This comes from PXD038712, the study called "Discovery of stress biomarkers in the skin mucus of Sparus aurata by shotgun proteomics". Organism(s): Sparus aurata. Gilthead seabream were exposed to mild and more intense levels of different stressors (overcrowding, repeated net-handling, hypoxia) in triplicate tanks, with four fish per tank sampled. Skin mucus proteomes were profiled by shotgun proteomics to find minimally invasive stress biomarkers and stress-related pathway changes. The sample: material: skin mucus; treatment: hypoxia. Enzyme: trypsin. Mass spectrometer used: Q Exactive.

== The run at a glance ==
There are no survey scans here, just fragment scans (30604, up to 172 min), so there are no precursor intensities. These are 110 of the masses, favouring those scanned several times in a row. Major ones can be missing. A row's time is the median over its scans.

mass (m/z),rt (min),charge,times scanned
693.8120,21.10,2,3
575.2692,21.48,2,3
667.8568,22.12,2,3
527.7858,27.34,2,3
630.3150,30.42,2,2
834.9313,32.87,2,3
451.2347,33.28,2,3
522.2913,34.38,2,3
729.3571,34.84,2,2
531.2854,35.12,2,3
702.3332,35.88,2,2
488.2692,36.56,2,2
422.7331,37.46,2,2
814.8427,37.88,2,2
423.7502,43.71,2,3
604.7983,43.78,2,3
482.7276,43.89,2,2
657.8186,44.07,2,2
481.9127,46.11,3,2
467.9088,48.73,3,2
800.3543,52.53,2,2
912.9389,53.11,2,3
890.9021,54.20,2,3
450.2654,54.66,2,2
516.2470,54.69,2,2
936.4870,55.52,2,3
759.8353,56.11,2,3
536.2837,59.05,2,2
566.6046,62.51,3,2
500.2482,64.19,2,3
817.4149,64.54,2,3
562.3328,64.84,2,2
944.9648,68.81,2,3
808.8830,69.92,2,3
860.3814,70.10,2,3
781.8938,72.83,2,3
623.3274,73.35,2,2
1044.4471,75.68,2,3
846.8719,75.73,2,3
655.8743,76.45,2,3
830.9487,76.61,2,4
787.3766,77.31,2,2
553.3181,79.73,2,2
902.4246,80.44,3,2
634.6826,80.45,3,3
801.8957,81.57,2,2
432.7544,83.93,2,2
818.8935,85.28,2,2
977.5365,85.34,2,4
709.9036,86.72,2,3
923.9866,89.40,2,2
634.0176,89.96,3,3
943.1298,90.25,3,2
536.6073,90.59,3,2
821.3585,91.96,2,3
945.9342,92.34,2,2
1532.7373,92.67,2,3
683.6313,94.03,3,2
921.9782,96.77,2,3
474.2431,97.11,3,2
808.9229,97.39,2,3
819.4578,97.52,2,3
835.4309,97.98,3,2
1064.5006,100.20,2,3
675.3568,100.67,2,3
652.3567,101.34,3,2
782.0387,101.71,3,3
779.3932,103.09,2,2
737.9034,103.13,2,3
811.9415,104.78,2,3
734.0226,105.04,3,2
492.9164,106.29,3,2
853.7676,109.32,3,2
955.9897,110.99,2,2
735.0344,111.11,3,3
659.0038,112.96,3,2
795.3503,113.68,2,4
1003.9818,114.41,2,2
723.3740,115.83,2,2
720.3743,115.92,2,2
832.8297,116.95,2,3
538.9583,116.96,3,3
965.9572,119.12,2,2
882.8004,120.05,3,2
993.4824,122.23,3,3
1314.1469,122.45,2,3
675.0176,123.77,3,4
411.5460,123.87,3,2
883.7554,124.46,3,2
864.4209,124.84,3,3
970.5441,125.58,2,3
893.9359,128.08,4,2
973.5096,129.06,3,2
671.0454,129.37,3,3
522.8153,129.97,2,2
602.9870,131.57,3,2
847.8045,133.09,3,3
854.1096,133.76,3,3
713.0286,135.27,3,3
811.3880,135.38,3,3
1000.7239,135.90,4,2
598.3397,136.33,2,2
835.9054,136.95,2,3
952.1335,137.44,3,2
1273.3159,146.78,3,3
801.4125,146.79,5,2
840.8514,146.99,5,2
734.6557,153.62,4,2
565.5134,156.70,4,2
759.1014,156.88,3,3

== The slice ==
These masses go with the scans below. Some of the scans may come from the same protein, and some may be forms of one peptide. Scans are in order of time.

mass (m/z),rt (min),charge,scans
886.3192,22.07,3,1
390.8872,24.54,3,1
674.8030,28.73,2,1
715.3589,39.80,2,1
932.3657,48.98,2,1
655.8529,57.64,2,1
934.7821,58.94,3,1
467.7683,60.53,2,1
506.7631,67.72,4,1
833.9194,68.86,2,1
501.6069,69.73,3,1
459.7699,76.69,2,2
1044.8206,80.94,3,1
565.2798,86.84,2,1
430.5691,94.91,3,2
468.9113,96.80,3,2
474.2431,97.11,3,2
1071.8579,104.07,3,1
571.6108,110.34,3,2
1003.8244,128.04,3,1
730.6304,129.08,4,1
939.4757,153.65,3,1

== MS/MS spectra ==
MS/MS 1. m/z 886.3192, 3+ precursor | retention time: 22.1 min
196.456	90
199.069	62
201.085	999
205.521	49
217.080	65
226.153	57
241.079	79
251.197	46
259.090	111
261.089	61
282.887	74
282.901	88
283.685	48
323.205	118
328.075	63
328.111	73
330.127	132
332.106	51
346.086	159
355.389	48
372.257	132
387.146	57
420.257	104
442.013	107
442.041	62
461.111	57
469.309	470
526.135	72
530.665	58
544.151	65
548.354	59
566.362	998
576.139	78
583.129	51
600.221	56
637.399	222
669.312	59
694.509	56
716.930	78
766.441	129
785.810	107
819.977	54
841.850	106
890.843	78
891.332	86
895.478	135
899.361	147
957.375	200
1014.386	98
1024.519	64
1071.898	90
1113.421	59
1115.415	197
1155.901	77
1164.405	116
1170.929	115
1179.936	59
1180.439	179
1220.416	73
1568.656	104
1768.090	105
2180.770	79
Candidates: no reliable match

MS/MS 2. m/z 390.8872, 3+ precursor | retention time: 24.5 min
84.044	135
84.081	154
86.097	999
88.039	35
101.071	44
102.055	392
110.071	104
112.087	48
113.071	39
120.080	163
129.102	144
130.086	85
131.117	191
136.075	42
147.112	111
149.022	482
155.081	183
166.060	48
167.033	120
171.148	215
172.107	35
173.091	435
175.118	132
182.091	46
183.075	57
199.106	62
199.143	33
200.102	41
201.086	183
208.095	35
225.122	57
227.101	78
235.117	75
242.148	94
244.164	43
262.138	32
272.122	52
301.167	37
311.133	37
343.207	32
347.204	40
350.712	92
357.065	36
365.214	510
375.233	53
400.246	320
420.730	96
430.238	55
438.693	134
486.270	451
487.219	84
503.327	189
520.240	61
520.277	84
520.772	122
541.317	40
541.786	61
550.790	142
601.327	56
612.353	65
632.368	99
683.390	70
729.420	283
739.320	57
Candidates:
- LQAEPESLRK (prob. 0.99)
Source protein: Clathrin light chain (CLTA, A0A671V0X9)
Fragment assignments:
84.044	135	imm E-H2O
84.081	154	imm K-NH3
86.097	999	imm L/I
88.039	35	?
101.071	44	imm Q
102.055	392	imm E
110.071	104	?
112.087	48	imm R-NH3
113.071	39	?
120.080	163	?
129.102	144	y1-H2O
130.086	85	y1-NH3
131.117	191	?
136.075	42	?
147.112	111	y1
149.022	482	?
155.081	183	?
166.060	48	?
167.033	120	?
171.148	215	?
172.107	35	?
173.091	435	?
175.118	132	?
182.091	46	?
183.075	57	?
199.106	62	?
199.143	33	?
200.102	41	?
201.086	183	?
208.095	35	?
225.122	57	b2-NH3
227.101	78	?
235.117	75	?
242.148	94	b2
244.164	43	?
262.138	32	?
272.122	52	?
301.167	37	?
311.133	37	?
343.207	32	?
347.204	40	?
350.712	92	?
357.065	36	?
365.214	510	y6^2
375.233	53	?
400.246	320	?
420.730	96	y7-H2O^2
430.238	55	?
438.693	134	?
486.270	451	?
487.219	84	?
503.327	189	y4
520.240	61	?
520.277	84	y9-H2O^2
520.772	122	y9-NH3^2
541.317	40	?
541.786	61	?
550.790	142	?
601.327	56	?
612.353	65	?
632.368	99	y5
683.390	70	?
729.420	283	y6
739.320	57	?

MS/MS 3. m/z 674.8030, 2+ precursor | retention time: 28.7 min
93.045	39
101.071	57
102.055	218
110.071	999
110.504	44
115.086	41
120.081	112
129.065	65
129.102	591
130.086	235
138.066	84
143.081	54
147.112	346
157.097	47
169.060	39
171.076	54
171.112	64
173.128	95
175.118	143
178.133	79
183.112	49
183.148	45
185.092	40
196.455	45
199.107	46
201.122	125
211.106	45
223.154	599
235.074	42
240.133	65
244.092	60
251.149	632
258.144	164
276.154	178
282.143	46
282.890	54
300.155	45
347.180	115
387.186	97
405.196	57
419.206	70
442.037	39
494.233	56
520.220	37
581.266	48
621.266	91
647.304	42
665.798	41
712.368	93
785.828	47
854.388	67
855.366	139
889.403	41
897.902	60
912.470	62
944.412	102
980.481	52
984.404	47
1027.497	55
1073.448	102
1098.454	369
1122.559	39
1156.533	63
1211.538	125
Candidates:
- HLNESFTDEEK (prob. 0.99)
Source protein: Oxygen-dependent coproporphyrinogen-III oxidase, mitochondrial (CPOX, A0A671YYS3)
Fragment assignments:
93.045	39	?
101.071	57	?
102.055	218	imm E
110.071	999	imm H
110.504	44	?
115.086	41	?
120.081	112	imm F
129.065	65	?
129.102	591	y1-H2O
130.086	235	y1-NH3
138.066	84	?
143.081	54	?
147.112	346	y1
157.097	47	?
169.060	39	?
171.076	54	?
171.112	64	?
173.128	95	?
175.118	143	?
178.133	79	?
183.112	49	?
183.148	45	?
185.092	40	?
196.455	45	?
199.107	46	?
201.122	125	?
211.106	45	?
223.154	599	a2
235.074	42	?
240.133	65	?
244.092	60	internal NE
251.149	632	b2
258.144	164	y2-H2O
276.154	178	y2
282.143	46	?
282.890	54	?
300.155	45	?
347.180	115	b3-H2O
387.186	97	y3-H2O
405.196	57	y3
419.206	70	?
442.037	39	?
494.233	56	b4
520.220	37	y4
581.266	48	b5
621.266	91	y5
647.304	42	?
665.798	41	precursor-H2O^2
712.368	93	?
785.828	47	?
854.388	67	?
855.366	139	y7
889.403	41	?
897.902	60	?
912.470	62	?
944.412	102	b8
980.481	52	?
984.404	47	y8
1027.497	55	?
1073.448	102	b9
1098.454	369	y9
1122.559	39	?
1156.533	63	?
1211.538	125	y10

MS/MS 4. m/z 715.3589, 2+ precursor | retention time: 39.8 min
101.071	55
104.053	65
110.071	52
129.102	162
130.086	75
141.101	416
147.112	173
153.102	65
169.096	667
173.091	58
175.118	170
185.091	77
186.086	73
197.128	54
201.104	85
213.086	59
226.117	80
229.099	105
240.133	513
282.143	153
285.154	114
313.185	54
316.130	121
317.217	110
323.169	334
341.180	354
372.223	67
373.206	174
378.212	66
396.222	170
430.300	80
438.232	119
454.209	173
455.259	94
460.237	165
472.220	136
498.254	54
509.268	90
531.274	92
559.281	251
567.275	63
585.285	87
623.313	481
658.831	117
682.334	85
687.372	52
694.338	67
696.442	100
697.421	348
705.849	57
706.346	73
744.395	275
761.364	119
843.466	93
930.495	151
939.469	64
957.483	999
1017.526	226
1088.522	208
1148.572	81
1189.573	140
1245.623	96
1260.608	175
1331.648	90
Candidates:
- (+42.01)-AAPMSSVGKPSAER (prob. 0.99)
Source protein: Elongator complex protein 4 (ELP4, A0A671VTU1)
Fragment assignments:
101.071	55	?
104.053	65	imm M
110.071	52	?
129.102	162	?
130.086	75	?
141.101	416	?
147.112	173	?
153.102	65	?
169.096	667	?
173.091	58	?
175.118	170	y1
185.091	77	b2
186.086	73	?
197.128	54	?
201.104	85	?
213.086	59	?
226.117	80	?
229.099	105	?
240.133	513	?
282.143	153	b3
285.154	114	?
313.185	54	internal KPS
316.130	121	internal PMS
317.217	110	?
323.169	334	?
341.180	354	?
372.223	67	internal SVGK
373.206	174	?
378.212	66	?
396.222	170	?
430.300	80	?
438.232	119	?
454.209	173	?
455.259	94	?
460.237	165	?
472.220	136	?
498.254	54	?
509.268	90	y10^2
531.274	92	?
559.281	251	y5
567.275	63	?
585.285	87	?
623.313	481	y12^2
658.831	117	y13^2
682.334	85	?
687.372	52	y6
694.338	67	?
696.442	100	?
697.421	348	?
705.849	57	?
706.346	73	precursor-H2O^2
744.395	275	y7
761.364	119	?
843.466	93	y8
930.495	151	y9
939.469	64	?
957.483	999	?
1017.526	226	y10
1088.522	208	?
1148.572	81	y11
1189.573	140	?
1245.623	96	y12
1260.608	175	?
1331.648	90	?
Probably co-isolated: PAATMPVTEASPEK, charge 2, m/z 714.86; its peaks: y1 147.112, b2 169.096, b3 240.133, b4 341.180, y3 373.206, y4 460.237, b5 472.220, y5 531.274, y7 761.364, y9 957.483, y10 1088.522, y11 1189.573, y12 1260.608, y13 1331.648

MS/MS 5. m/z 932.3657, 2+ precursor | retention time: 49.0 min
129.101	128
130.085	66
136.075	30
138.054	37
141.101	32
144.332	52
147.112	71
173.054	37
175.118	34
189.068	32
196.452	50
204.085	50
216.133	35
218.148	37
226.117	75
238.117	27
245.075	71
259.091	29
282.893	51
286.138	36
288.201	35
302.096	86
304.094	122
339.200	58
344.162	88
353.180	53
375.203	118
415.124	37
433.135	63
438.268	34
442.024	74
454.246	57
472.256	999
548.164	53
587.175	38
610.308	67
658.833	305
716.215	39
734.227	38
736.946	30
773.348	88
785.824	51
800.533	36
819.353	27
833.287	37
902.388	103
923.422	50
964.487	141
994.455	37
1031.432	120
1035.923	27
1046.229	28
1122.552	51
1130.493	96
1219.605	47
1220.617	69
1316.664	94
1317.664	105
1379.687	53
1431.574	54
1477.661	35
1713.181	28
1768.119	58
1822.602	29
Candidates:
- MGDEDGEVEEGEDPPMK (prob. 0.99)
Source protein: C-Jun-amino-terminal kinase-interacting protein 4 (SPAG9, A0A671VZD7)
Fragment assignments:
129.101	128	y1-H2O
130.085	66	y1-NH3
136.075	30	?
138.054	37	?
141.101	32	?
144.332	52	?
147.112	71	y1
173.054	37	internal GD
175.118	34	?
189.068	32	b2
196.452	50	?
204.085	50	?
216.133	35	?
218.148	37	?
226.117	75	?
238.117	27	?
245.075	71	internal DE
259.091	29	internal EE
282.893	51	?
286.138	36	internal GEV
288.201	35	?
302.096	86	internal GDE
304.094	122	b3
339.200	58	?
344.162	88	?
353.180	53	?
375.203	118	y3
415.124	37	b4-H2O
433.135	63	b4
438.268	34	?
442.024	74	?
454.246	57	y4-H2O
472.256	999	y4
548.164	53	b5
587.175	38	b6-H2O
610.308	67	?
658.833	305	?
716.215	39	b7-H2O
734.227	38	b7
736.946	30	?
773.348	88	y7
785.824	51	?
800.533	36	?
819.353	27	?
833.287	37	b8
902.388	103	y8
923.422	50	?
964.487	141	?
994.455	37	?
1031.432	120	y9
1035.923	27	?
1046.229	28	?
1122.552	51	?
1130.493	96	y10
1219.605	47	?
1220.617	69	?
1316.664	94	?
1317.664	105	?
1379.687	53	?
1431.574	54	y13
1477.661	35	?
1713.181	28	?
1768.119	58	?
1822.602	29	?

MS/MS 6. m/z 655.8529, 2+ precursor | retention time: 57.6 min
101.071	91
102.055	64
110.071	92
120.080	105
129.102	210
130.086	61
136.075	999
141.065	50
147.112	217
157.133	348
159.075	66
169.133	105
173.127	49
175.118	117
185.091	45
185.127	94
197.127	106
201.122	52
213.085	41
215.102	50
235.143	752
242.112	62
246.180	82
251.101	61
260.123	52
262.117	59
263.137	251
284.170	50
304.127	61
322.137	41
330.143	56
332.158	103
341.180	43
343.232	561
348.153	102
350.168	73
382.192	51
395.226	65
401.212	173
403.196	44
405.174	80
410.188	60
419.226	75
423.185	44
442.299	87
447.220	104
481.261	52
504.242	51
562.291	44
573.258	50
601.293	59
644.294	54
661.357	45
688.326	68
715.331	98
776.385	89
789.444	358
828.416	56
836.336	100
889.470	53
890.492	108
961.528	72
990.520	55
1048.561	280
Candidates:
- VYSATPSYVPVK (prob. 0.99)
Source protein: Complement component 5 (c5, A0A671TKG8)
Fragment assignments:
101.071	91	?
102.055	64	?
110.071	92	?
120.080	105	?
129.102	210	y1-H2O
130.086	61	y1-NH3
136.075	999	imm Y
141.065	50	internal SA-H2O
147.112	217	y1
157.133	348	?
159.075	66	internal SA
169.133	105	internal VP-CO
173.127	49	?
175.118	117	?
185.091	45	internal PS
185.127	94	?
197.127	106	internal VP
201.122	52	?
213.085	41	?
215.102	50	?
235.143	752	a2
242.112	62	internal SAT-H2O
246.180	82	y2
251.101	61	internal YS
260.123	52	internal SAT
262.117	59	?
263.137	251	b2
284.170	50	?
304.127	61	internal YSA-H2O
322.137	41	internal YSA
330.143	56	internal PSY-H2O
332.158	103	b3-H2O
341.180	43	?
343.232	561	y3
348.153	102	internal PSY
350.168	73	b3
382.192	51	?
395.226	65	y7^2
401.212	173	?
403.196	44	b4-H2O
405.174	80	?
410.188	60	?
419.226	75	?
423.185	44	internal YSAT
442.299	87	y4
447.220	104	internal PSYV
481.261	52	?
504.242	51	b5-H2O
562.291	44	?
573.258	50	?
601.293	59	b6-H2O
644.294	54	?
661.357	45	?
688.326	68	b7-H2O
715.331	98	?
776.385	89	?
789.444	358	y7
828.416	56	?
836.336	100	?
889.470	53	?
890.492	108	y8
961.528	72	y9
990.520	55	?
1048.561	280	y10

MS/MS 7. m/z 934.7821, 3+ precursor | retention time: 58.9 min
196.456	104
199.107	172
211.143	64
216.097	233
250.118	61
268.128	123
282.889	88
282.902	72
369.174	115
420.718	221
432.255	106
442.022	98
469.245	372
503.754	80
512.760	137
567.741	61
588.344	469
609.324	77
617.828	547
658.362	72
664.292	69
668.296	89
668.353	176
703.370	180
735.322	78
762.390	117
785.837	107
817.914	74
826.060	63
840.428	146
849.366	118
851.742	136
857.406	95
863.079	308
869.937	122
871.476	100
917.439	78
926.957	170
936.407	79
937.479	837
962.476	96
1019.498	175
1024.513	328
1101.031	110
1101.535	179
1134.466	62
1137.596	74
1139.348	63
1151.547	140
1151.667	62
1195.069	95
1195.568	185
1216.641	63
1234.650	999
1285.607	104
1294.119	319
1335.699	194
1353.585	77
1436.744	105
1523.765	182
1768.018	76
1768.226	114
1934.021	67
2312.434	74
Candidates:
- NTPTSTYNANSQSTTPLSPHDGVSAVR (prob. 0.99)
Source protein: C-Jun-amino-terminal kinase-interacting protein 4 (SPAG9, A0A671VZD7)
Fragment assignments:
196.456	104	?
199.107	172	internal TP
211.143	64	internal PL
216.097	233	b2
250.118	61	?
268.128	123	?
282.889	88	?
282.902	72	?
369.174	115	?
420.718	221	y8^2
432.255	106	y4
442.022	98	?
469.245	372	y9^2
503.754	80	y10-H2O^2
512.760	137	y10^2
567.741	61	?
588.344	469	y6
609.324	77	?
617.828	547	y12^2
658.362	72	?
664.292	69	internal PTSTYN
668.296	89	?
668.353	176	y13^2
703.370	180	y7
735.322	78	?
762.390	117	y15^2
785.837	107	?
817.914	74	y16-NH3^2
826.060	63	?
840.428	146	y8
849.366	118	?
851.742	136	?
857.406	95	?
863.079	308	y25^3
869.937	122	y17^2
871.476	100	?
917.439	78	?
926.957	170	y18^2
936.407	79	?
937.479	837	y9
962.476	96	y19^2
1019.498	175	y20^2
1024.513	328	y10
1101.031	110	y21^2
1101.535	179	y21^2 isotope
1134.466	62	b11-NH3
1137.596	74	y11
1139.348	63	?
1151.547	140	y22^2
1151.667	62	?
1195.069	95	y23^2
1195.568	185	y23^2 isotope
1216.641	63	y12-H2O
1234.650	999	y12
1285.607	104	y25-NH3^2
1294.119	319	y25^2
1335.699	194	y13
1353.585	77	?
1436.744	105	y14
1523.765	182	y15
1768.018	76	?
1768.226	114	?
1934.021	67	?
2312.434	74	?

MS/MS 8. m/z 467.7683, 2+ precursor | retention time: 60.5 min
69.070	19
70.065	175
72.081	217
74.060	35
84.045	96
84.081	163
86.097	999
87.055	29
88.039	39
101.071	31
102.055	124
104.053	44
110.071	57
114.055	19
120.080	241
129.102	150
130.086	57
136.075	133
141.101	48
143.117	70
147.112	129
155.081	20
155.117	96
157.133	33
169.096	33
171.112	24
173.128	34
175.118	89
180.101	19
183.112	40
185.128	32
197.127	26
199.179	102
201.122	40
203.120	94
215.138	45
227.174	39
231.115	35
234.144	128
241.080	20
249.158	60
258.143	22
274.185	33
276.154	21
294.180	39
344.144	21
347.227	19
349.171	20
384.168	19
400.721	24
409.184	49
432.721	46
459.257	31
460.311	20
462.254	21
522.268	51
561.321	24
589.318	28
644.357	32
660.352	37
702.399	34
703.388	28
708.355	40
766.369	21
Candidates:
- ILM(+15.99)VLDSK (prob. 0.99)
Source protein: SH3 domain-binding glutamic acid-rich-like protein 3 (zgc:153284, A0A671VR41)
Fragment assignments:
69.070	19	?
70.065	175	?
72.081	217	imm V
74.060	35	?
84.045	96	?
84.081	163	imm K-NH3
86.097	999	imm L/I
87.055	29	?
88.039	39	imm D
101.071	31	?
102.055	124	?
104.053	44	imm M
110.071	57	?
114.055	19	?
120.080	241	?
129.102	150	y1-H2O
130.086	57	y1-NH3
136.075	133	?
141.101	48	?
143.117	70	?
147.112	129	y1
155.081	20	?
155.117	96	?
157.133	33	?
169.096	33	?
171.112	24	?
173.128	34	?
175.118	89	?
180.101	19	?
183.112	40	?
185.128	32	?
197.127	26	?
199.179	102	a2
201.122	40	?
203.120	94	?
215.138	45	?
227.174	39	b2
231.115	35	?
234.144	128	y2
241.080	20	?
249.158	60	?
258.143	22	?
274.185	33	?
276.154	21	?
294.180	39	?
344.144	21	?
347.227	19	?
349.171	20	y3
384.168	19	?
400.721	24	?
409.184	49	?
432.721	46	?
459.257	31	precursor-NH3^2
460.311	20	?
462.254	21	y4
522.268	51	?
561.321	24	y5
589.318	28	?
644.357	32	y6-CH4SO
660.352	37	?
702.399	34	?
703.388	28	?
708.355	40	y6
766.369	21	?

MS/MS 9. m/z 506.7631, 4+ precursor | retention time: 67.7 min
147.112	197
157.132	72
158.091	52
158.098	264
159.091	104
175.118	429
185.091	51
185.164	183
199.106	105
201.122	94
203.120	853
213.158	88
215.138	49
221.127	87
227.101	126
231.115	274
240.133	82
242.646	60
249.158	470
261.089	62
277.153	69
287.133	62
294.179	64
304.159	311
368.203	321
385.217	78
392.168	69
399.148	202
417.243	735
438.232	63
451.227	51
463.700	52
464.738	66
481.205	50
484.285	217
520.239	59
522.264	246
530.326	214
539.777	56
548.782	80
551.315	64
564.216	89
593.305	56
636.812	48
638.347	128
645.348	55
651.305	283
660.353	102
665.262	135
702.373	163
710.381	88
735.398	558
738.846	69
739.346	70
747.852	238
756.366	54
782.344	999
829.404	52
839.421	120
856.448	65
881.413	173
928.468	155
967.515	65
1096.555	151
Candidates:
- VLRDPEEKEPEGDILER (prob. 0.99)
Source protein: Oxygen-dependent coproporphyrinogen-III oxidase, mitochondrial (CPOX, A0A671YYS3)
Fragment assignments:
147.112	197	?
157.132	72	?
158.091	52	y1-NH3
158.098	264	?
159.091	104	?
175.118	429	y1
185.091	51	?
185.164	183	a2
199.106	105	?
201.122	94	?
203.120	853	?
213.158	88	b2
215.138	49	?
221.127	87	?
227.101	126	?
231.115	274	?
240.133	82	?
242.646	60	b4^2
249.158	470	?
261.089	62	?
277.153	69	?
287.133	62	y2-NH3
294.179	64	?
304.159	311	y2
368.203	321	?
385.217	78	internal LRD
392.168	69	?
399.148	202	internal PEGD
417.243	735	y3
438.232	63	?
451.227	51	?
463.700	52	?
464.738	66	y8^2
481.205	50	?
484.285	217	b4
520.239	59	?
522.264	246	?
530.326	214	y4
539.777	56	b9-H2O^2
548.782	80	b9^2
551.315	64	?
564.216	89	?
593.305	56	y10^2
636.812	48	?
638.347	128	?
645.348	55	y5
651.305	283	?
660.353	102	?
665.262	135	?
702.373	163	y6
710.381	88	b6
735.398	558	?
738.846	69	b13-H2O^2
739.346	70	b13-NH3^2
747.852	238	b13^2
756.366	54	?
782.344	999	?
829.404	52	?
839.421	120	b7
856.448	65	?
881.413	173	?
928.468	155	y8
967.515	65	b8
1096.555	151	b9
Probably co-isolated: MVMEAFER, charge 2, m/z 506.73; its peaks: b2 231.115, y3 451.227, y4 522.264, y5 651.305, y6 782.344, y7 881.413

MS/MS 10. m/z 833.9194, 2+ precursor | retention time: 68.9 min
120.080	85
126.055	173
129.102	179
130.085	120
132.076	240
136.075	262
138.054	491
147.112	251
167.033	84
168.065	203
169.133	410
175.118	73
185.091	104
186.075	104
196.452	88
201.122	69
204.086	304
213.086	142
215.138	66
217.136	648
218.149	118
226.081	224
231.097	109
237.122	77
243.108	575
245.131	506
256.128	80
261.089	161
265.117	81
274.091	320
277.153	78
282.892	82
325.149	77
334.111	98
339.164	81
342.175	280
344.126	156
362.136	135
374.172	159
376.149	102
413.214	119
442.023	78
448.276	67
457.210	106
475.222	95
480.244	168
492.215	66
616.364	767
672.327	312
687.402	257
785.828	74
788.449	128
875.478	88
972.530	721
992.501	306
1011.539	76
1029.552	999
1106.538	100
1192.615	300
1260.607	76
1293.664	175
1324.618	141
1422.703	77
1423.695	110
Candidates:
- LMETYGPSTAPASTLK (prob. 0.99)
Source protein: Zinc finger protein 346 (ZNF346, A0A671XG34)
Fragment assignments:
120.080	85	?
126.055	173	?
129.102	179	y1-H2O
130.085	120	y1-NH3
132.076	240	?
136.075	262	imm Y
138.054	491	?
147.112	251	y1
167.033	84	?
168.065	203	?
169.133	410	?
175.118	73	?
185.091	104	internal PS
186.075	104	?
196.452	88	?
201.122	69	?
204.086	304	?
213.086	142	internal ET-H2O
215.138	66	internal TL
217.136	648	a2
218.149	118	?
226.081	224	?
231.097	109	internal ET
237.122	77	internal TY-CO
243.108	575	?
245.131	506	b2
256.128	80	internal PAS
261.089	161	internal ME
265.117	81	internal TY
274.091	320	?
277.153	78	?
282.892	82	?
325.149	77	?
334.111	98	?
339.164	81	?
342.175	280	?
344.126	156	internal MET-H2O
362.136	135	internal MET
374.172	159	b3
376.149	102	?
413.214	119	?
442.023	78	?
448.276	67	y4
457.210	106	b4-H2O
475.222	95	b4
480.244	168	?
492.215	66	?
616.364	767	y6
672.327	312	?
687.402	257	y7
785.828	74	?
788.449	128	y8
875.478	88	y9
972.530	721	y10
992.501	306	?
1011.539	76	y11-H2O
1029.552	999	y11
1106.538	100	?
1192.615	300	y12
1260.607	76	?
1293.664	175	y13
1324.618	141	?
1422.703	77	y14
1423.695	110	y14 isotope

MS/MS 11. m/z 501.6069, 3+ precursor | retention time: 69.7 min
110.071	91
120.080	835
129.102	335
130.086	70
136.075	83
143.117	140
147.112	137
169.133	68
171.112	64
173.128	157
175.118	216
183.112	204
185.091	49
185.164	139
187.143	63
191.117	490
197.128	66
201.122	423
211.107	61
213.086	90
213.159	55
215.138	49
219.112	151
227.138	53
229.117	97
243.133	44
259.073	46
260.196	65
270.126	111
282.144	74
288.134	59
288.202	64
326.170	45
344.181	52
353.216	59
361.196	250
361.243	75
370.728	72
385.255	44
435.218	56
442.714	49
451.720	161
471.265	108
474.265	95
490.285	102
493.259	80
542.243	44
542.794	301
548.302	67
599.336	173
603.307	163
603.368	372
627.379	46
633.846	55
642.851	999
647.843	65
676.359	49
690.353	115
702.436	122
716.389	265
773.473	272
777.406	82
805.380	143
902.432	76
Candidates:
- AFSLSQELRPAQR (prob. 0.99)
Source protein: Complement component 5 (c5, A0A671TKG8)
Fragment assignments:
110.071	91	?
120.080	835	imm F
129.102	335	?
130.086	70	?
136.075	83	?
143.117	140	?
147.112	137	?
169.133	68	?
171.112	64	?
173.128	157	internal SL-CO
175.118	216	y1
183.112	204	internal SL-H2O
185.091	49	?
185.164	139	?
187.143	63	?
191.117	490	a2
197.128	66	?
201.122	423	internal SL
211.107	61	?
213.086	90	?
213.159	55	?
215.138	49	internal EL-CO
219.112	151	b2
227.138	53	?
229.117	97	?
243.133	44	internal EL
259.073	46	?
260.196	65	?
270.126	111	?
282.144	74	?
288.134	59	b3-H2O
288.202	64	?
326.170	45	?
344.181	52	?
353.216	59	?
361.196	250	?
361.243	75	?
370.728	72	y6^2
385.255	44	?
435.218	56	?
442.714	49	?
451.720	161	?
471.265	108	y4
474.265	95	?
490.285	102	?
493.259	80	?
542.243	44	?
542.794	301	y9^2
548.302	67	?
599.336	173	y10^2
603.307	163	?
603.368	372	?
627.379	46	?
633.846	55	y11-H2O^2
642.851	999	y11^2
647.843	65	?
676.359	49	?
690.353	115	?
702.436	122	?
716.389	265	y12^2
773.473	272	?
777.406	82	?
805.380	143	?
902.432	76	?
Probably co-isolated: EVAVLETIK, charge 2, m/z 501.30; its peaks: y1 147.112, b2 229.117, y2 260.196, y3 361.243, y4 490.285, y5 603.368, y6 702.436, y7 773.473

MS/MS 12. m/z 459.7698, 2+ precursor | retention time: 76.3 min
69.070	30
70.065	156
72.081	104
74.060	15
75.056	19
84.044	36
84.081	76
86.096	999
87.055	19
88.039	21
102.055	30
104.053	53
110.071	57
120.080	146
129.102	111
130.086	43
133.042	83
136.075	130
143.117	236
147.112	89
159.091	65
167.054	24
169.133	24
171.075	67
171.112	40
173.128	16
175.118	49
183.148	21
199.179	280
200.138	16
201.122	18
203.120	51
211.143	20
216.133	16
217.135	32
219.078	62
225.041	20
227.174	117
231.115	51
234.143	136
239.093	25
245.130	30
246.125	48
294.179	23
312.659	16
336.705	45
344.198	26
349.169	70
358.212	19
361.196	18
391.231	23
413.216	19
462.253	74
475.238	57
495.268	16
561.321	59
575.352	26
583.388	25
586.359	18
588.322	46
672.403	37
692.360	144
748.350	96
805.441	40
Relative to scan 8, this peptide measures about 16.00 Da lighter. Recurring here: scan 8's b2, y1, y2, y3, y4 and y5. Moved by the same mass: that scan's y6 to 692.360.
Candidates:
- ILMVLDSK (prob. 0.99)
Source protein: SH3 domain-binding glutamic acid-rich-like protein 3 (zgc:153284, A0A671VR41)
Fragment assignments:
69.070	30	?
70.065	156	?
72.081	104	imm V
74.060	15	?
75.056	19	?
84.044	36	?
84.081	76	imm K-NH3
86.096	999	imm L/I
87.055	19	?
88.039	21	imm D
102.055	30	?
104.053	53	imm M
110.071	57	?
120.080	146	?
129.102	111	y1-H2O
130.086	43	y1-NH3
133.042	83	?
136.075	130	?
143.117	236	?
147.112	89	y1
159.091	65	?
167.054	24	?
169.133	24	?
171.075	67	?
171.112	40	?
173.128	16	?
175.118	49	?
183.148	21	?
199.179	280	a2
200.138	16	?
201.122	18	?
203.120	51	internal MV-CO
211.143	20	?
216.133	16	y2-H2O
217.135	32	internal LM-CO
219.078	62	?
225.041	20	?
227.174	117	b2
231.115	51	internal MV
234.143	136	y2
239.093	25	?
245.130	30	internal LM
246.125	48	?
294.179	23	?
312.659	16	?
336.705	45	?
344.198	26	internal LMV
349.169	70	y3
358.212	19	b3
361.196	18	?
391.231	23	?
413.216	19	?
462.253	74	y4
475.238	57	?
495.268	16	?
561.321	59	y5
575.352	26	?
583.388	25	?
586.359	18	?
588.322	46	?
672.403	37	?
692.360	144	y6
748.350	96	?
805.441	40	y7

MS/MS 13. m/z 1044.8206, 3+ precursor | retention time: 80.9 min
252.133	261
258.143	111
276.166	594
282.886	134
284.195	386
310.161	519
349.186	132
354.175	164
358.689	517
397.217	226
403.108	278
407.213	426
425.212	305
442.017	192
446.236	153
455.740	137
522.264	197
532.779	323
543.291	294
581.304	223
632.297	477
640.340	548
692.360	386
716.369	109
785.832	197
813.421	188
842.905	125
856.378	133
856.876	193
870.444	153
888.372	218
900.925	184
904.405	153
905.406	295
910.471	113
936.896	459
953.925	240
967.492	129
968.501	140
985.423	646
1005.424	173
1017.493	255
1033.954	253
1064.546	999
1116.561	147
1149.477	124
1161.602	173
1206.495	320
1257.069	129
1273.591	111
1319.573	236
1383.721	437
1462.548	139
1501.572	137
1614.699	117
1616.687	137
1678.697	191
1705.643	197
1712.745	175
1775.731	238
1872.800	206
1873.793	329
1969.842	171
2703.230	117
Candidates: no confident match

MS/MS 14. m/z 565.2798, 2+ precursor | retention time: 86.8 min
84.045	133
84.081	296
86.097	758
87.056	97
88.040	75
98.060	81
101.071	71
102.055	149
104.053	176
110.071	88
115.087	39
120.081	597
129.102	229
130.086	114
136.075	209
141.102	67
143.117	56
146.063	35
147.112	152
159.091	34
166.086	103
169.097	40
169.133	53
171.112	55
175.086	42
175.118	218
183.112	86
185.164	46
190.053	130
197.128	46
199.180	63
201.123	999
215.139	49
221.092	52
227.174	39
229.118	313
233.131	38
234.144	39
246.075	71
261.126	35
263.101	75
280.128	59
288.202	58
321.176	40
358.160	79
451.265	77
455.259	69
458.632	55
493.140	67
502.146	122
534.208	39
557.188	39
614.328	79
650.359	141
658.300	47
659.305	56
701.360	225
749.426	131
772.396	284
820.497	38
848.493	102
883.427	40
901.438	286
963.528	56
Candidates:
- DLEASYYLR (prob. 0.99)
Source protein: Dimethylglycine dehydrogenase, mitochondrial (DMGDH, A0A671VKX2)
Fragment assignments:
84.045	133	imm E-H2O
84.081	296	?
86.097	758	imm L/I
87.056	97	?
88.040	75	a1
98.060	81	?
101.071	71	?
102.055	149	imm E
104.053	176	?
110.071	88	?
115.087	39	?
120.081	597	?
129.102	229	?
130.086	114	?
136.075	209	imm Y
141.102	67	?
143.117	56	?
146.063	35	?
147.112	152	?
159.091	34	?
166.086	103	?
169.097	40	?
169.133	53	?
171.112	55	?
175.086	42	?
175.118	218	y1
183.112	86	?
185.164	46	?
190.053	130	?
197.128	46	?
199.180	63	?
201.123	999	a2
215.139	49	?
221.092	52	?
227.174	39	?
229.118	313	b2
233.131	38	?
234.144	39	?
246.075	71	?
261.126	35	?
263.101	75	?
280.128	59	?
288.202	58	y2
321.176	40	?
358.160	79	b3
451.265	77	y3
455.259	69	?
458.632	55	?
493.140	67	?
502.146	122	?
534.208	39	?
557.188	39	?
614.328	79	y4
650.359	141	?
658.300	47	?
659.305	56	?
701.360	225	y5
749.426	131	?
772.396	284	y6
820.497	38	?
848.493	102	?
883.427	40	y7-H2O
901.438	286	y7
963.528	56	?

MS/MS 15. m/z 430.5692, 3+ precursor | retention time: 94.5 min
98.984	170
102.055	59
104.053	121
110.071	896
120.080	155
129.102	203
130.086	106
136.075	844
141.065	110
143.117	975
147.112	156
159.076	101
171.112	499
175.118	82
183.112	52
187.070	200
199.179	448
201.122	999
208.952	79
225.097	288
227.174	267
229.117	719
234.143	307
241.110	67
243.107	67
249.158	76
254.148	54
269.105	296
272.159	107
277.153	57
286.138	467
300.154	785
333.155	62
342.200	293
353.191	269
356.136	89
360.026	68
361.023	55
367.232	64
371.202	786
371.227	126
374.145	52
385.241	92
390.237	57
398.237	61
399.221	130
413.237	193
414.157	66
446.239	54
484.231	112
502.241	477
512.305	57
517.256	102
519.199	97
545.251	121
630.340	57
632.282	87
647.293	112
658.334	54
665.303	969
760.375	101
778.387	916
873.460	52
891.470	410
Candidates:
- VADLLLYMHSK (prob. 0.99)
Source protein: Glyceraldehyde-3-phosphate dehydrogenase (GAPDHS, A0A671WFH9)
Fragment assignments:
98.984	170	?
102.055	59	?
104.053	121	imm M
110.071	896	imm H
120.080	155	?
129.102	203	y1-H2O
130.086	106	y1-NH3
136.075	844	imm Y
141.065	110	?
143.117	975	a2
147.112	156	y1
159.076	101	internal AD-CO
171.112	499	b2
175.118	82	?
183.112	52	?
187.070	200	internal AD
199.179	448	internal LL-CO
201.122	999	internal DL-CO
208.952	79	?
225.097	288	internal HS
227.174	267	internal LL
229.117	719	internal DL
234.143	307	y2
241.110	67	internal MH-CO
243.107	67	?
249.158	76	internal LY-CO
254.148	54	?
269.105	296	internal MH
272.159	107	?
277.153	57	internal LY
286.138	467	b3
300.154	785	internal ADL
333.155	62	y5^2
342.200	293	internal DLL
353.191	269	y3-H2O
356.136	89	internal MHS
360.026	68	?
361.023	55	?
367.232	64	?
371.202	786	y3
371.227	126	a4
374.145	52	?
385.241	92	?
390.237	57	internal LLY
398.237	61	?
399.221	130	b4
413.237	193	internal ADLL
414.157	66	?
446.239	54	y7^2
484.231	112	y4-H2O
502.241	477	y4
512.305	57	b5
517.256	102	?
519.199	97	internal YMHS
545.251	121	internal LYMH
630.340	57	?
632.282	87	?
647.293	112	y5-H2O
658.334	54	?
665.303	969	y5
760.375	101	y6-H2O
778.387	916	y6
873.460	52	y7-H2O
891.470	410	y7

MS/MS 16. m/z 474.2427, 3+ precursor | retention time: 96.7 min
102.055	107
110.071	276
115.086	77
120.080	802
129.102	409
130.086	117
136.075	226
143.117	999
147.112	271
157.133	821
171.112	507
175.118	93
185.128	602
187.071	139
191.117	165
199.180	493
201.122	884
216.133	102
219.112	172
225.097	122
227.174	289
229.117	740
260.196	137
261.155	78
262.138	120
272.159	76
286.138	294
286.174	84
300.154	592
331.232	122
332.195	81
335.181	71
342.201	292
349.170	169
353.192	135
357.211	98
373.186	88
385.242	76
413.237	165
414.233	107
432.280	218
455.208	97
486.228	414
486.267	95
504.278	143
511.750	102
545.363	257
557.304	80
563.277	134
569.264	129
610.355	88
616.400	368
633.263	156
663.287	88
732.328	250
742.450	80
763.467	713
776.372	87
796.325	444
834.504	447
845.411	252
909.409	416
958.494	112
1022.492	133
Compared with scan 15, this peptide measures about 131.02 Da heavier. Recurring here: scan 15's b2 and b3. Shifted by that mass, divided by the ion's charge: that scan's y4 to 633.263 (y5 here), y5 to 796.325 (y6 here), y6 to 909.409 (y7 here), y7 to 1022.492 (y8 here), y7^2 to 511.750 (y8^2 here).
Candidates:
- VADLLLYM(+15.99)HSKD (prob. 0.99)
Source protein: Glyceraldehyde-3-phosphate dehydrogenase (GAPDHS, A0A671WFH9)
Fragment assignments:
102.055	107	?
110.071	276	imm H
115.086	77	?
120.080	802	?
129.102	409	?
130.086	117	?
136.075	226	imm Y
143.117	999	a2
147.112	271	?
157.133	821	?
171.112	507	b2
175.118	93	?
185.128	602	?
187.071	139	?
191.117	165	?
199.180	493	?
201.122	884	?
216.133	102	?
219.112	172	?
225.097	122	?
227.174	289	?
229.117	740	?
260.196	137	?
261.155	78	?
262.138	120	y2
272.159	76	?
286.138	294	b3
286.174	84	?
300.154	592	internal ADL
331.232	122	?
332.195	81	?
335.181	71	internal HSK-H2O
342.201	292	internal DLL
349.170	169	y3
353.192	135	internal HSK
357.211	98	?
373.186	88	?
385.242	76	?
413.237	165	internal ADLL
414.233	107	?
432.280	218	?
455.208	97	y7^2
486.228	414	y4
486.267	95	?
504.278	143	?
511.750	102	y8^2
545.363	257	?
557.304	80	?
563.277	134	?
569.264	129	y5-CH4SO
610.355	88	?
616.400	368	?
633.263	156	y5
663.287	88	?
732.328	250	y6-CH4SO
742.450	80	?
763.467	713	?
776.372	87	?
796.325	444	y6
834.504	447	?
845.411	252	y7-CH4SO
909.409	416	y7
958.494	112	y8-CH4SO
1022.492	133	y8

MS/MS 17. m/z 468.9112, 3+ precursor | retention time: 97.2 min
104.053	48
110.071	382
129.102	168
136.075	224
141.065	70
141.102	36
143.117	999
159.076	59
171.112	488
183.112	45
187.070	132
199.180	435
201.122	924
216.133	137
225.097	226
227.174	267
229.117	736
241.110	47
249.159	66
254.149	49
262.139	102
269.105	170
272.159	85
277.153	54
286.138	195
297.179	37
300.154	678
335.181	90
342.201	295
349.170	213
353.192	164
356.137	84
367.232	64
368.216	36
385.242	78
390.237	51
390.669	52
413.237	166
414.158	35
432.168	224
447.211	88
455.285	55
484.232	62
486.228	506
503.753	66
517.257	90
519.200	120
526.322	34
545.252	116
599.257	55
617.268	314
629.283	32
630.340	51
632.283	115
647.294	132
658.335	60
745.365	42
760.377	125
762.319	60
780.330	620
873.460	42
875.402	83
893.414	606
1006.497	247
Relative to scan 16, the neutral mass is about 15.99 Da lighter. The peaks in common include scan 16's b2, b3, y2, y3 and y4. Shifted by that mass, divided by the ion's charge: scan 16's y5 to 617.268, y6 to 780.330, y7 to 893.414, y7^2 to 447.211, y8 to 1006.497.
Candidates:
- VADLLLYMHSKD (prob. 0.99)
Source protein: Glyceraldehyde-3-phosphate dehydrogenase (GAPDHS, A0A671WFH9)
Fragment assignments:
104.053	48	imm M
110.071	382	imm H
129.102	168	?
136.075	224	imm Y
141.065	70	?
141.102	36	?
143.117	999	a2
159.076	59	internal AD-CO
171.112	488	b2
183.112	45	?
187.070	132	internal AD
199.180	435	internal LL-CO
201.122	924	internal DL-CO
216.133	137	internal SK
225.097	226	internal HS
227.174	267	internal LL
229.117	736	internal DL
241.110	47	internal MH-CO
249.159	66	internal LY-CO
254.149	49	?
262.139	102	y2
269.105	170	internal MH
272.159	85	?
277.153	54	internal LY
286.138	195	b3
297.179	37	?
300.154	678	internal ADL
335.181	90	internal HSK-H2O
342.201	295	internal DLL
349.170	213	y3
353.192	164	internal HSK
356.137	84	internal MHS
367.232	64	?
368.216	36	?
385.242	78	?
390.237	51	internal LLY
390.669	52	y6^2
413.237	166	internal ADLL
414.158	35	?
432.168	224	internal YMH
447.211	88	y7^2
455.285	55	internal DLLL
484.232	62	internal MHSK
486.228	506	y4
503.753	66	y8^2
517.257	90	?
519.200	120	internal YMHS
526.322	34	?
545.252	116	internal LYMH
599.257	55	y5-H2O
617.268	314	y5
629.283	32	?
630.340	51	?
632.283	115	?
647.294	132	?
658.335	60	?
745.365	42	?
760.377	125	?
762.319	60	y6-H2O
780.330	620	y6
873.460	42	?
875.402	83	y7-H2O
893.414	606	y7
1006.497	247	y8

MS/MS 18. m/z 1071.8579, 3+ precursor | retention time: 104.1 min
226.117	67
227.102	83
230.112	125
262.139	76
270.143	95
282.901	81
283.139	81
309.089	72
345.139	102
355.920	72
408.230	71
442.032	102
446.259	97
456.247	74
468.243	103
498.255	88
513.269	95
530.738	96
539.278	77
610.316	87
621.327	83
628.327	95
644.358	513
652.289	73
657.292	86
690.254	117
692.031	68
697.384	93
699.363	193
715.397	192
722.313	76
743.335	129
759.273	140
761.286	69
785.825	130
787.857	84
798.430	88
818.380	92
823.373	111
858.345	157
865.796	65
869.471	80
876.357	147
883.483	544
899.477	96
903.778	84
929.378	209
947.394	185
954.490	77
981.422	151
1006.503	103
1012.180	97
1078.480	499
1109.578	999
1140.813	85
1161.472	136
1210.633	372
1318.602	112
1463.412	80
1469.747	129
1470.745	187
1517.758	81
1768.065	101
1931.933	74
Candidates:
- TQDSEESVAPTSVTAAAVTSATPEPAAPTALDK (prob. 0.90)
Source protein: Coatomer subunit beta' (COPB2, A0A671Z3D3)
Fragment assignments:
226.117	67	?
227.102	83	internal PE
230.112	125	b2
262.139	76	y2
270.143	95	internal APT
282.901	81	?
283.139	81	?
309.089	72	?
345.139	102	b3
355.920	72	?
408.230	71	?
442.032	102	?
446.259	97	y4
456.247	74	?
468.243	103	?
498.255	88	y10-NH3^2
513.269	95	?
530.738	96	?
539.278	77	?
610.316	87	?
621.327	83	?
628.327	95	?
644.358	513	y6
652.289	73	?
657.292	86	?
690.254	117	b6
692.031	68	?
697.384	93	y7-H2O
699.363	193	?
715.397	192	y7
722.313	76	?
743.335	129	?
759.273	140	b7-H2O
761.286	69	?
785.825	130	?
787.857	84	?
798.430	88	?
818.380	92	?
823.373	111	?
858.345	157	b8-H2O
865.796	65	?
869.471	80	?
876.357	147	b8
883.483	544	y9
899.477	96	?
903.778	84	?
929.378	209	b9-H2O
947.394	185	b9
954.490	77	?
981.422	151	?
1006.503	103	?
1012.180	97	?
1078.480	499	?
1109.578	999	y11
1140.813	85	?
1161.472	136	?
1210.633	372	y12
1318.602	112	?
1463.412	80	?
1469.747	129	y15
1470.745	187	y15 isotope
1517.758	81	?
1768.065	101	?
1931.933	74	?

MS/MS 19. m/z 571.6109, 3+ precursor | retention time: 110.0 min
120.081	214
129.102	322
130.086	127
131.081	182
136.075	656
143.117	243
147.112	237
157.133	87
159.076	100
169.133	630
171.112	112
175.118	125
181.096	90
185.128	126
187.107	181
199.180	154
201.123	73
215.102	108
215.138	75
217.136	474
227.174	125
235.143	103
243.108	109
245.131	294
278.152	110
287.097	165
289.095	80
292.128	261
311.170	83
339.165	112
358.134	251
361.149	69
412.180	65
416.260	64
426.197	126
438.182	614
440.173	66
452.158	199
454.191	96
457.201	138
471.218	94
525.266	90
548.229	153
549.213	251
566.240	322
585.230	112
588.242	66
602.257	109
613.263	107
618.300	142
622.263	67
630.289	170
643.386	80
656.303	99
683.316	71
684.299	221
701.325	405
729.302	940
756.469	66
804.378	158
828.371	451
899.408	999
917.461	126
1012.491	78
Candidates:
- LMVDGNAIAVYQC(+57.02)MK (prob. 0.99)
Source protein: Glyceraldehyde-3-phosphate dehydrogenase (GAPDHS, A0A671WFH9)
Fragment assignments:
120.081	214	?
129.102	322	y1-H2O
130.086	127	y1-NH3
131.081	182	?
136.075	656	imm Y
143.117	243	internal AV-CO
147.112	237	y1
157.133	87	internal AI-CO
159.076	100	?
169.133	630	?
171.112	112	internal AV
175.118	125	?
181.096	90	?
185.128	126	internal AI
187.107	181	internal VD-CO
199.180	154	?
201.123	73	?
215.102	108	internal VD
215.138	75	?
217.136	474	a2
227.174	125	?
235.143	103	?
243.108	109	internal GNA
245.131	294	b2
278.152	110	y2
287.097	165	internal DGN
289.095	80	internal QC(+57.02)
292.128	261	internal YQ
311.170	83	?
339.165	112	?
358.134	251	internal DGNA
361.149	69	?
412.180	65	?
416.260	64	?
426.197	126	?
438.182	614	y3
440.173	66	?
452.158	199	internal YQC(+57.02)
454.191	96	?
457.201	138	?
471.218	94	?
525.266	90	?
548.229	153	y4-H2O
549.213	251	y4-NH3
566.240	322	y4
585.230	112	?
588.242	66	?
602.257	109	?
613.263	107	b6-NH3
618.300	142	?
622.263	67	?
630.289	170	b6
643.386	80	?
656.303	99	?
683.316	71	b7-H2O
684.299	221	b7-NH3
701.325	405	b7
729.302	940	y5
756.469	66	?
804.378	158	?
828.371	451	y6
899.408	999	y7
917.461	126	?
1012.491	78	y8

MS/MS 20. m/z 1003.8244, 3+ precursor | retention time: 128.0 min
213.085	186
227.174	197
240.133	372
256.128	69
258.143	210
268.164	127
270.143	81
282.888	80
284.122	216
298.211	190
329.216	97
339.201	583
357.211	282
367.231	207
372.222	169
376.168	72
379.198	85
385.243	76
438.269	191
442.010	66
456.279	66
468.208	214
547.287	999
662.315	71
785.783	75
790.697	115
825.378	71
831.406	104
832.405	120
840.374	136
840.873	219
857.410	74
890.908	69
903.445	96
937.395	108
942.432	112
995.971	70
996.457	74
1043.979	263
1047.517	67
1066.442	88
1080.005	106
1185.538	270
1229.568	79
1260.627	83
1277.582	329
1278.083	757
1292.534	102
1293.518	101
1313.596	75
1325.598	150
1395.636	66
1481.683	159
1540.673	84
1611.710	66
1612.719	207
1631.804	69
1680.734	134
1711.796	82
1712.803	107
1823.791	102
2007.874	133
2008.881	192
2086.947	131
Candidates:
- VVVSAPSPDAPMFVMGVNEEKYDPATMK (prob. 0.90)
Source protein: Glyceraldehyde-3-phosphate dehydrogenase (GAPDHS, A0A671WFH9)
Fragment assignments:
213.085	186	?
227.174	197	?
240.133	372	internal VSA-H2O
256.128	69	internal SAP
258.143	210	internal VSA
268.164	127	?
270.143	81	internal PAT
282.888	80	?
284.122	216	internal PDA
298.211	190	b3
329.216	97	?
339.201	583	?
357.211	282	internal VVSA
367.231	207	b4-H2O
372.222	169	?
376.168	72	internal PMF
379.198	85	y3
385.243	76	b4
438.269	191	b5-H2O
442.010	66	?
456.279	66	b5
468.208	214	internal PSPDA
547.287	999	y5
662.315	71	y6
785.783	75	?
790.697	115	?
825.378	71	y7
831.406	104	?
832.405	120	?
840.374	136	?
840.873	219	?
857.410	74	?
890.908	69	?
903.445	96	?
937.395	108	?
942.432	112	?
995.971	70	?
996.457	74	?
1043.979	263	y18^2
1047.517	67	?
1066.442	88	?
1080.005	106	?
1185.538	270	y21^2
1229.568	79	?
1260.627	83	?
1277.582	329	y23^2
1278.083	757	y23^2 isotope
1292.534	102	?
1293.518	101	?
1313.596	75	?
1325.598	150	y11
1395.636	66	?
1481.683	159	y13
1540.673	84	?
1611.710	66	?
1612.719	207	y14
1631.804	69	?
1680.734	134	?
1711.796	82	y15
1712.803	107	y15 isotope
1823.791	102	?
2007.874	133	?
2008.881	192	?
2086.947	131	y18

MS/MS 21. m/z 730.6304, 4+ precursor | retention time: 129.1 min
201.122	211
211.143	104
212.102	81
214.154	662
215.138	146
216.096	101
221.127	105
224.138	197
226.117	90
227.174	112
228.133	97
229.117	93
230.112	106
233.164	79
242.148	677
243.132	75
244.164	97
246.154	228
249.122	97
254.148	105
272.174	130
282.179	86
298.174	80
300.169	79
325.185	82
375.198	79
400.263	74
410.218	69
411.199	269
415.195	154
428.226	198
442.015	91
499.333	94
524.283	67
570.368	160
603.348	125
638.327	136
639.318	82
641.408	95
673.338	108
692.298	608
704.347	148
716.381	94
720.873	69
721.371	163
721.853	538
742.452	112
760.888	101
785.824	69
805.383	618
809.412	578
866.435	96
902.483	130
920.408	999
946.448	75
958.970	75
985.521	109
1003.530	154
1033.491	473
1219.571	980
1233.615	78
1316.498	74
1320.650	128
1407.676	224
Candidates:
- LAGLTFITNANANPLSSTETC(+57.02)TAAVRPK with an M+1 precursor (prob. 0.80)
- LAGLTFITN(+0.98)ANANPLSSTETC(+57.02)TAAVRPK (prob. 0.15)
Deamidation and a 13C precursor both add about 1 Da.
Source protein: Complement component 5 (c5, A0A671TKG8)
Fragment assignments (first sequence):
201.122	211	?
211.143	104	?
212.102	81	?
214.154	662	a3
215.138	146	?
216.096	101	?
221.127	105	?
224.138	197	b3-H2O
226.117	90	?
227.174	112	?
228.133	97	?
229.117	93	?
230.112	106	?
233.164	79	?
242.148	677	b3
243.132	75	?
244.164	97	y2
246.154	228	?
249.122	97	?
254.148	105	?
272.174	130	?
282.179	86	?
298.174	80	internal PLS
300.169	79	?
325.185	82	internal NPL
375.198	79	?
400.263	74	y3
410.218	69	?
411.199	269	?
415.195	154	?
428.226	198	?
442.015	91	?
499.333	94	y4
524.283	67	?
570.368	160	y5
603.348	125	b6
638.327	136	?
639.318	82	?
641.408	95	y6
673.338	108	?
692.298	608	?
704.347	148	y13^2
716.381	94	?
720.873	69	?
721.371	163	?
721.853	538	?
742.452	112	y7
760.888	101	y14^2
785.824	69	?
805.383	618	?
809.412	578	y15^2
866.435	96	y16^2
902.483	130	y8
920.408	999	?
946.448	75	?
958.970	75	y18^2
985.521	109	b10-NH3
1003.530	154	y9
1033.491	473	?
1219.571	980	?
1233.615	78	y11
1316.498	74	?
1320.650	128	y12
1407.676	224	y13

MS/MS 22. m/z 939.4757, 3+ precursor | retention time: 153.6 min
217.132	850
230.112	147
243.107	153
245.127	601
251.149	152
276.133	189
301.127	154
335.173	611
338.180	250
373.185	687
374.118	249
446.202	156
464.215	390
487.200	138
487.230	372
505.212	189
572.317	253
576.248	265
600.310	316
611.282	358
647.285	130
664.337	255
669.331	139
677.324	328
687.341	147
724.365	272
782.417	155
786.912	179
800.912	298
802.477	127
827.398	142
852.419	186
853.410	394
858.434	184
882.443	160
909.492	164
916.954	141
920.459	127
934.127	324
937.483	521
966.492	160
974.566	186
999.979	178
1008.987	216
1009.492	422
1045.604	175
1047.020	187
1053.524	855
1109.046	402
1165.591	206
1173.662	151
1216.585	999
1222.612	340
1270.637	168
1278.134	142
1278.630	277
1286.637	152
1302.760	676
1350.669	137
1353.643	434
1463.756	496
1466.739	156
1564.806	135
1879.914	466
Candidates:
- PFQNLSLHPASSALHYSIELFEGMK (prob. 0.90)
Source protein: Branched-chain-amino-acid aminotransferase (BCAT2, A0A671XCP9)
Fragment assignments:
217.132	850	a2
230.112	147	?
243.107	153	internal QN
245.127	601	b2
251.149	152	internal LH
276.133	189	internal FQ
301.127	154	internal HY
335.173	611	y3
338.180	250	internal SLH
373.185	687	b3
374.118	249	?
446.202	156	y4-H2O
464.215	390	y4
487.200	138	?
487.230	372	b4
505.212	189	?
572.317	253	a5
576.248	265	?
600.310	316	b5
611.282	358	y5
647.285	130	?
664.337	255	?
669.331	139	b6-H2O
677.324	328	y11^2
687.341	147	b6
724.365	272	y6
782.417	155	b7-H2O
786.912	179	?
800.912	298	b15^2
802.477	127	?
827.398	142	?
852.419	186	?
853.410	394	y7
858.434	184	?
882.443	160	b16^2
909.492	164	a8
916.954	141	b17-H2O^2
920.459	127	b8-NH3
934.127	324	?
937.483	521	b8
966.492	160	y8
974.566	186	?
999.979	178	y18-H2O^2
1008.987	216	y18^2
1009.492	422	y18^2 isotope
1045.604	175	?
1047.020	187	b19^2
1053.524	855	y9
1109.046	402	y20^2
1165.591	206	y21^2
1173.662	151	?
1216.585	999	y10
1222.612	340	y22^2
1270.637	168	?
1278.134	142	y23-NH3^2
1278.630	277	y23-NH3^2 isotope
1286.637	152	y23^2
1302.760	676	?
1350.669	137	b13
1353.643	434	y11
1463.756	496	b14
1466.739	156	y12
1564.806	135	?
1879.914	466	y17

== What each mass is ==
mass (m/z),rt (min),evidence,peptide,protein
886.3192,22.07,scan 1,unlabelled,-
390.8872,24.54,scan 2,LQAEPESLRK,CLTA
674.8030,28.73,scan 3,HLNESFTDEEK,CPOX
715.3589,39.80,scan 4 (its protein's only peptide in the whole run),(+42.01)-AAPMSSVGKPSAER,ELP4 (rests on one peptide)
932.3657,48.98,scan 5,MGDEDGEVEEGEDPPMK,SPAG9
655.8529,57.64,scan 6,VYSATPSYVPVK,Complement component 5 (A0A671TKG8)
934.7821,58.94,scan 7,NTPTSTYNANSQSTTPLSPHDGVSAVR,SPAG9
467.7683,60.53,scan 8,ILM(+15.99)VLDSK,SH3 domain-binding glutamic acid-rich-like protein 3 (A0A671VR41)
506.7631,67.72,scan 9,VLRDPEEKEPEGDILER,CPOX
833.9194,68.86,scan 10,LMETYGPSTAPASTLK,ZNF346
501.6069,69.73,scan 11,AFSLSQELRPAQR,Complement component 5 (A0A671TKG8)
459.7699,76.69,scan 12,ILMVLDSK,SH3 domain-binding glutamic acid-rich-like protein 3 (A0A671VR41)
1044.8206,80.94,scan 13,unlabelled,-
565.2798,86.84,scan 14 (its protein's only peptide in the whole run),DLEASYYLR,DMGDH (rests on one peptide)
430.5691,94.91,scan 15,VADLLLYMHSK,GAPDHS
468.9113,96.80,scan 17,VADLLLYMHSKD,GAPDHS
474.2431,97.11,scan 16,VADLLLYM(+15.99)HSKD,GAPDHS
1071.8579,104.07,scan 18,TQDSEESVAPTSVTAAAVTSATPEPAAPTALDK,COPB2
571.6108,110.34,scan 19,LMVDGNAIAVYQC(+57.02)MK,GAPDHS
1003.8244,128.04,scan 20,VVVSAPSPDAPMFVMGVNEEKYDPATMK,GAPDHS
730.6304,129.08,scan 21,LAGLTFITNANANPLSSTETC(+57.02)TAAVRPK with an M+1 precursor (uncertain),Complement component 5 (A0A671TKG8)
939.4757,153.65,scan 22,PFQNLSLHPASSALHYSIELFEGMK,BCAT2

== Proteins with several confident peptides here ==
- Scans 3 and 9: 2 peptides of Oxygen-dependent coproporphyrinogen-III oxidase, mitochondrial (CPOX, A0A671YYS3). These scans cover residues 113-129 and 374-384 of its 455 residues.
- Scans 5 and 7: 2 peptides of C-Jun-amino-terminal kinase-interacting protein 4 (SPAG9, A0A671VZD7). These scans cover residues 297-323 and 1319-1335 of its 1355 residues.
- Scans 6, 11 and 21: 3 peptides of Complement component 5 (c5, A0A671TKG8). These scans cover residues 144-156, 488-499 and 651-678 of its 1691 residues.
- Scans 15, 16, 17, 19 and 20: 4 peptides of Glyceraldehyde-3-phosphate dehydrogenase (GAPDHS, A0A671WFH9). These scans cover residues 66-80, 118-145 and 324-335 of its 335 residues.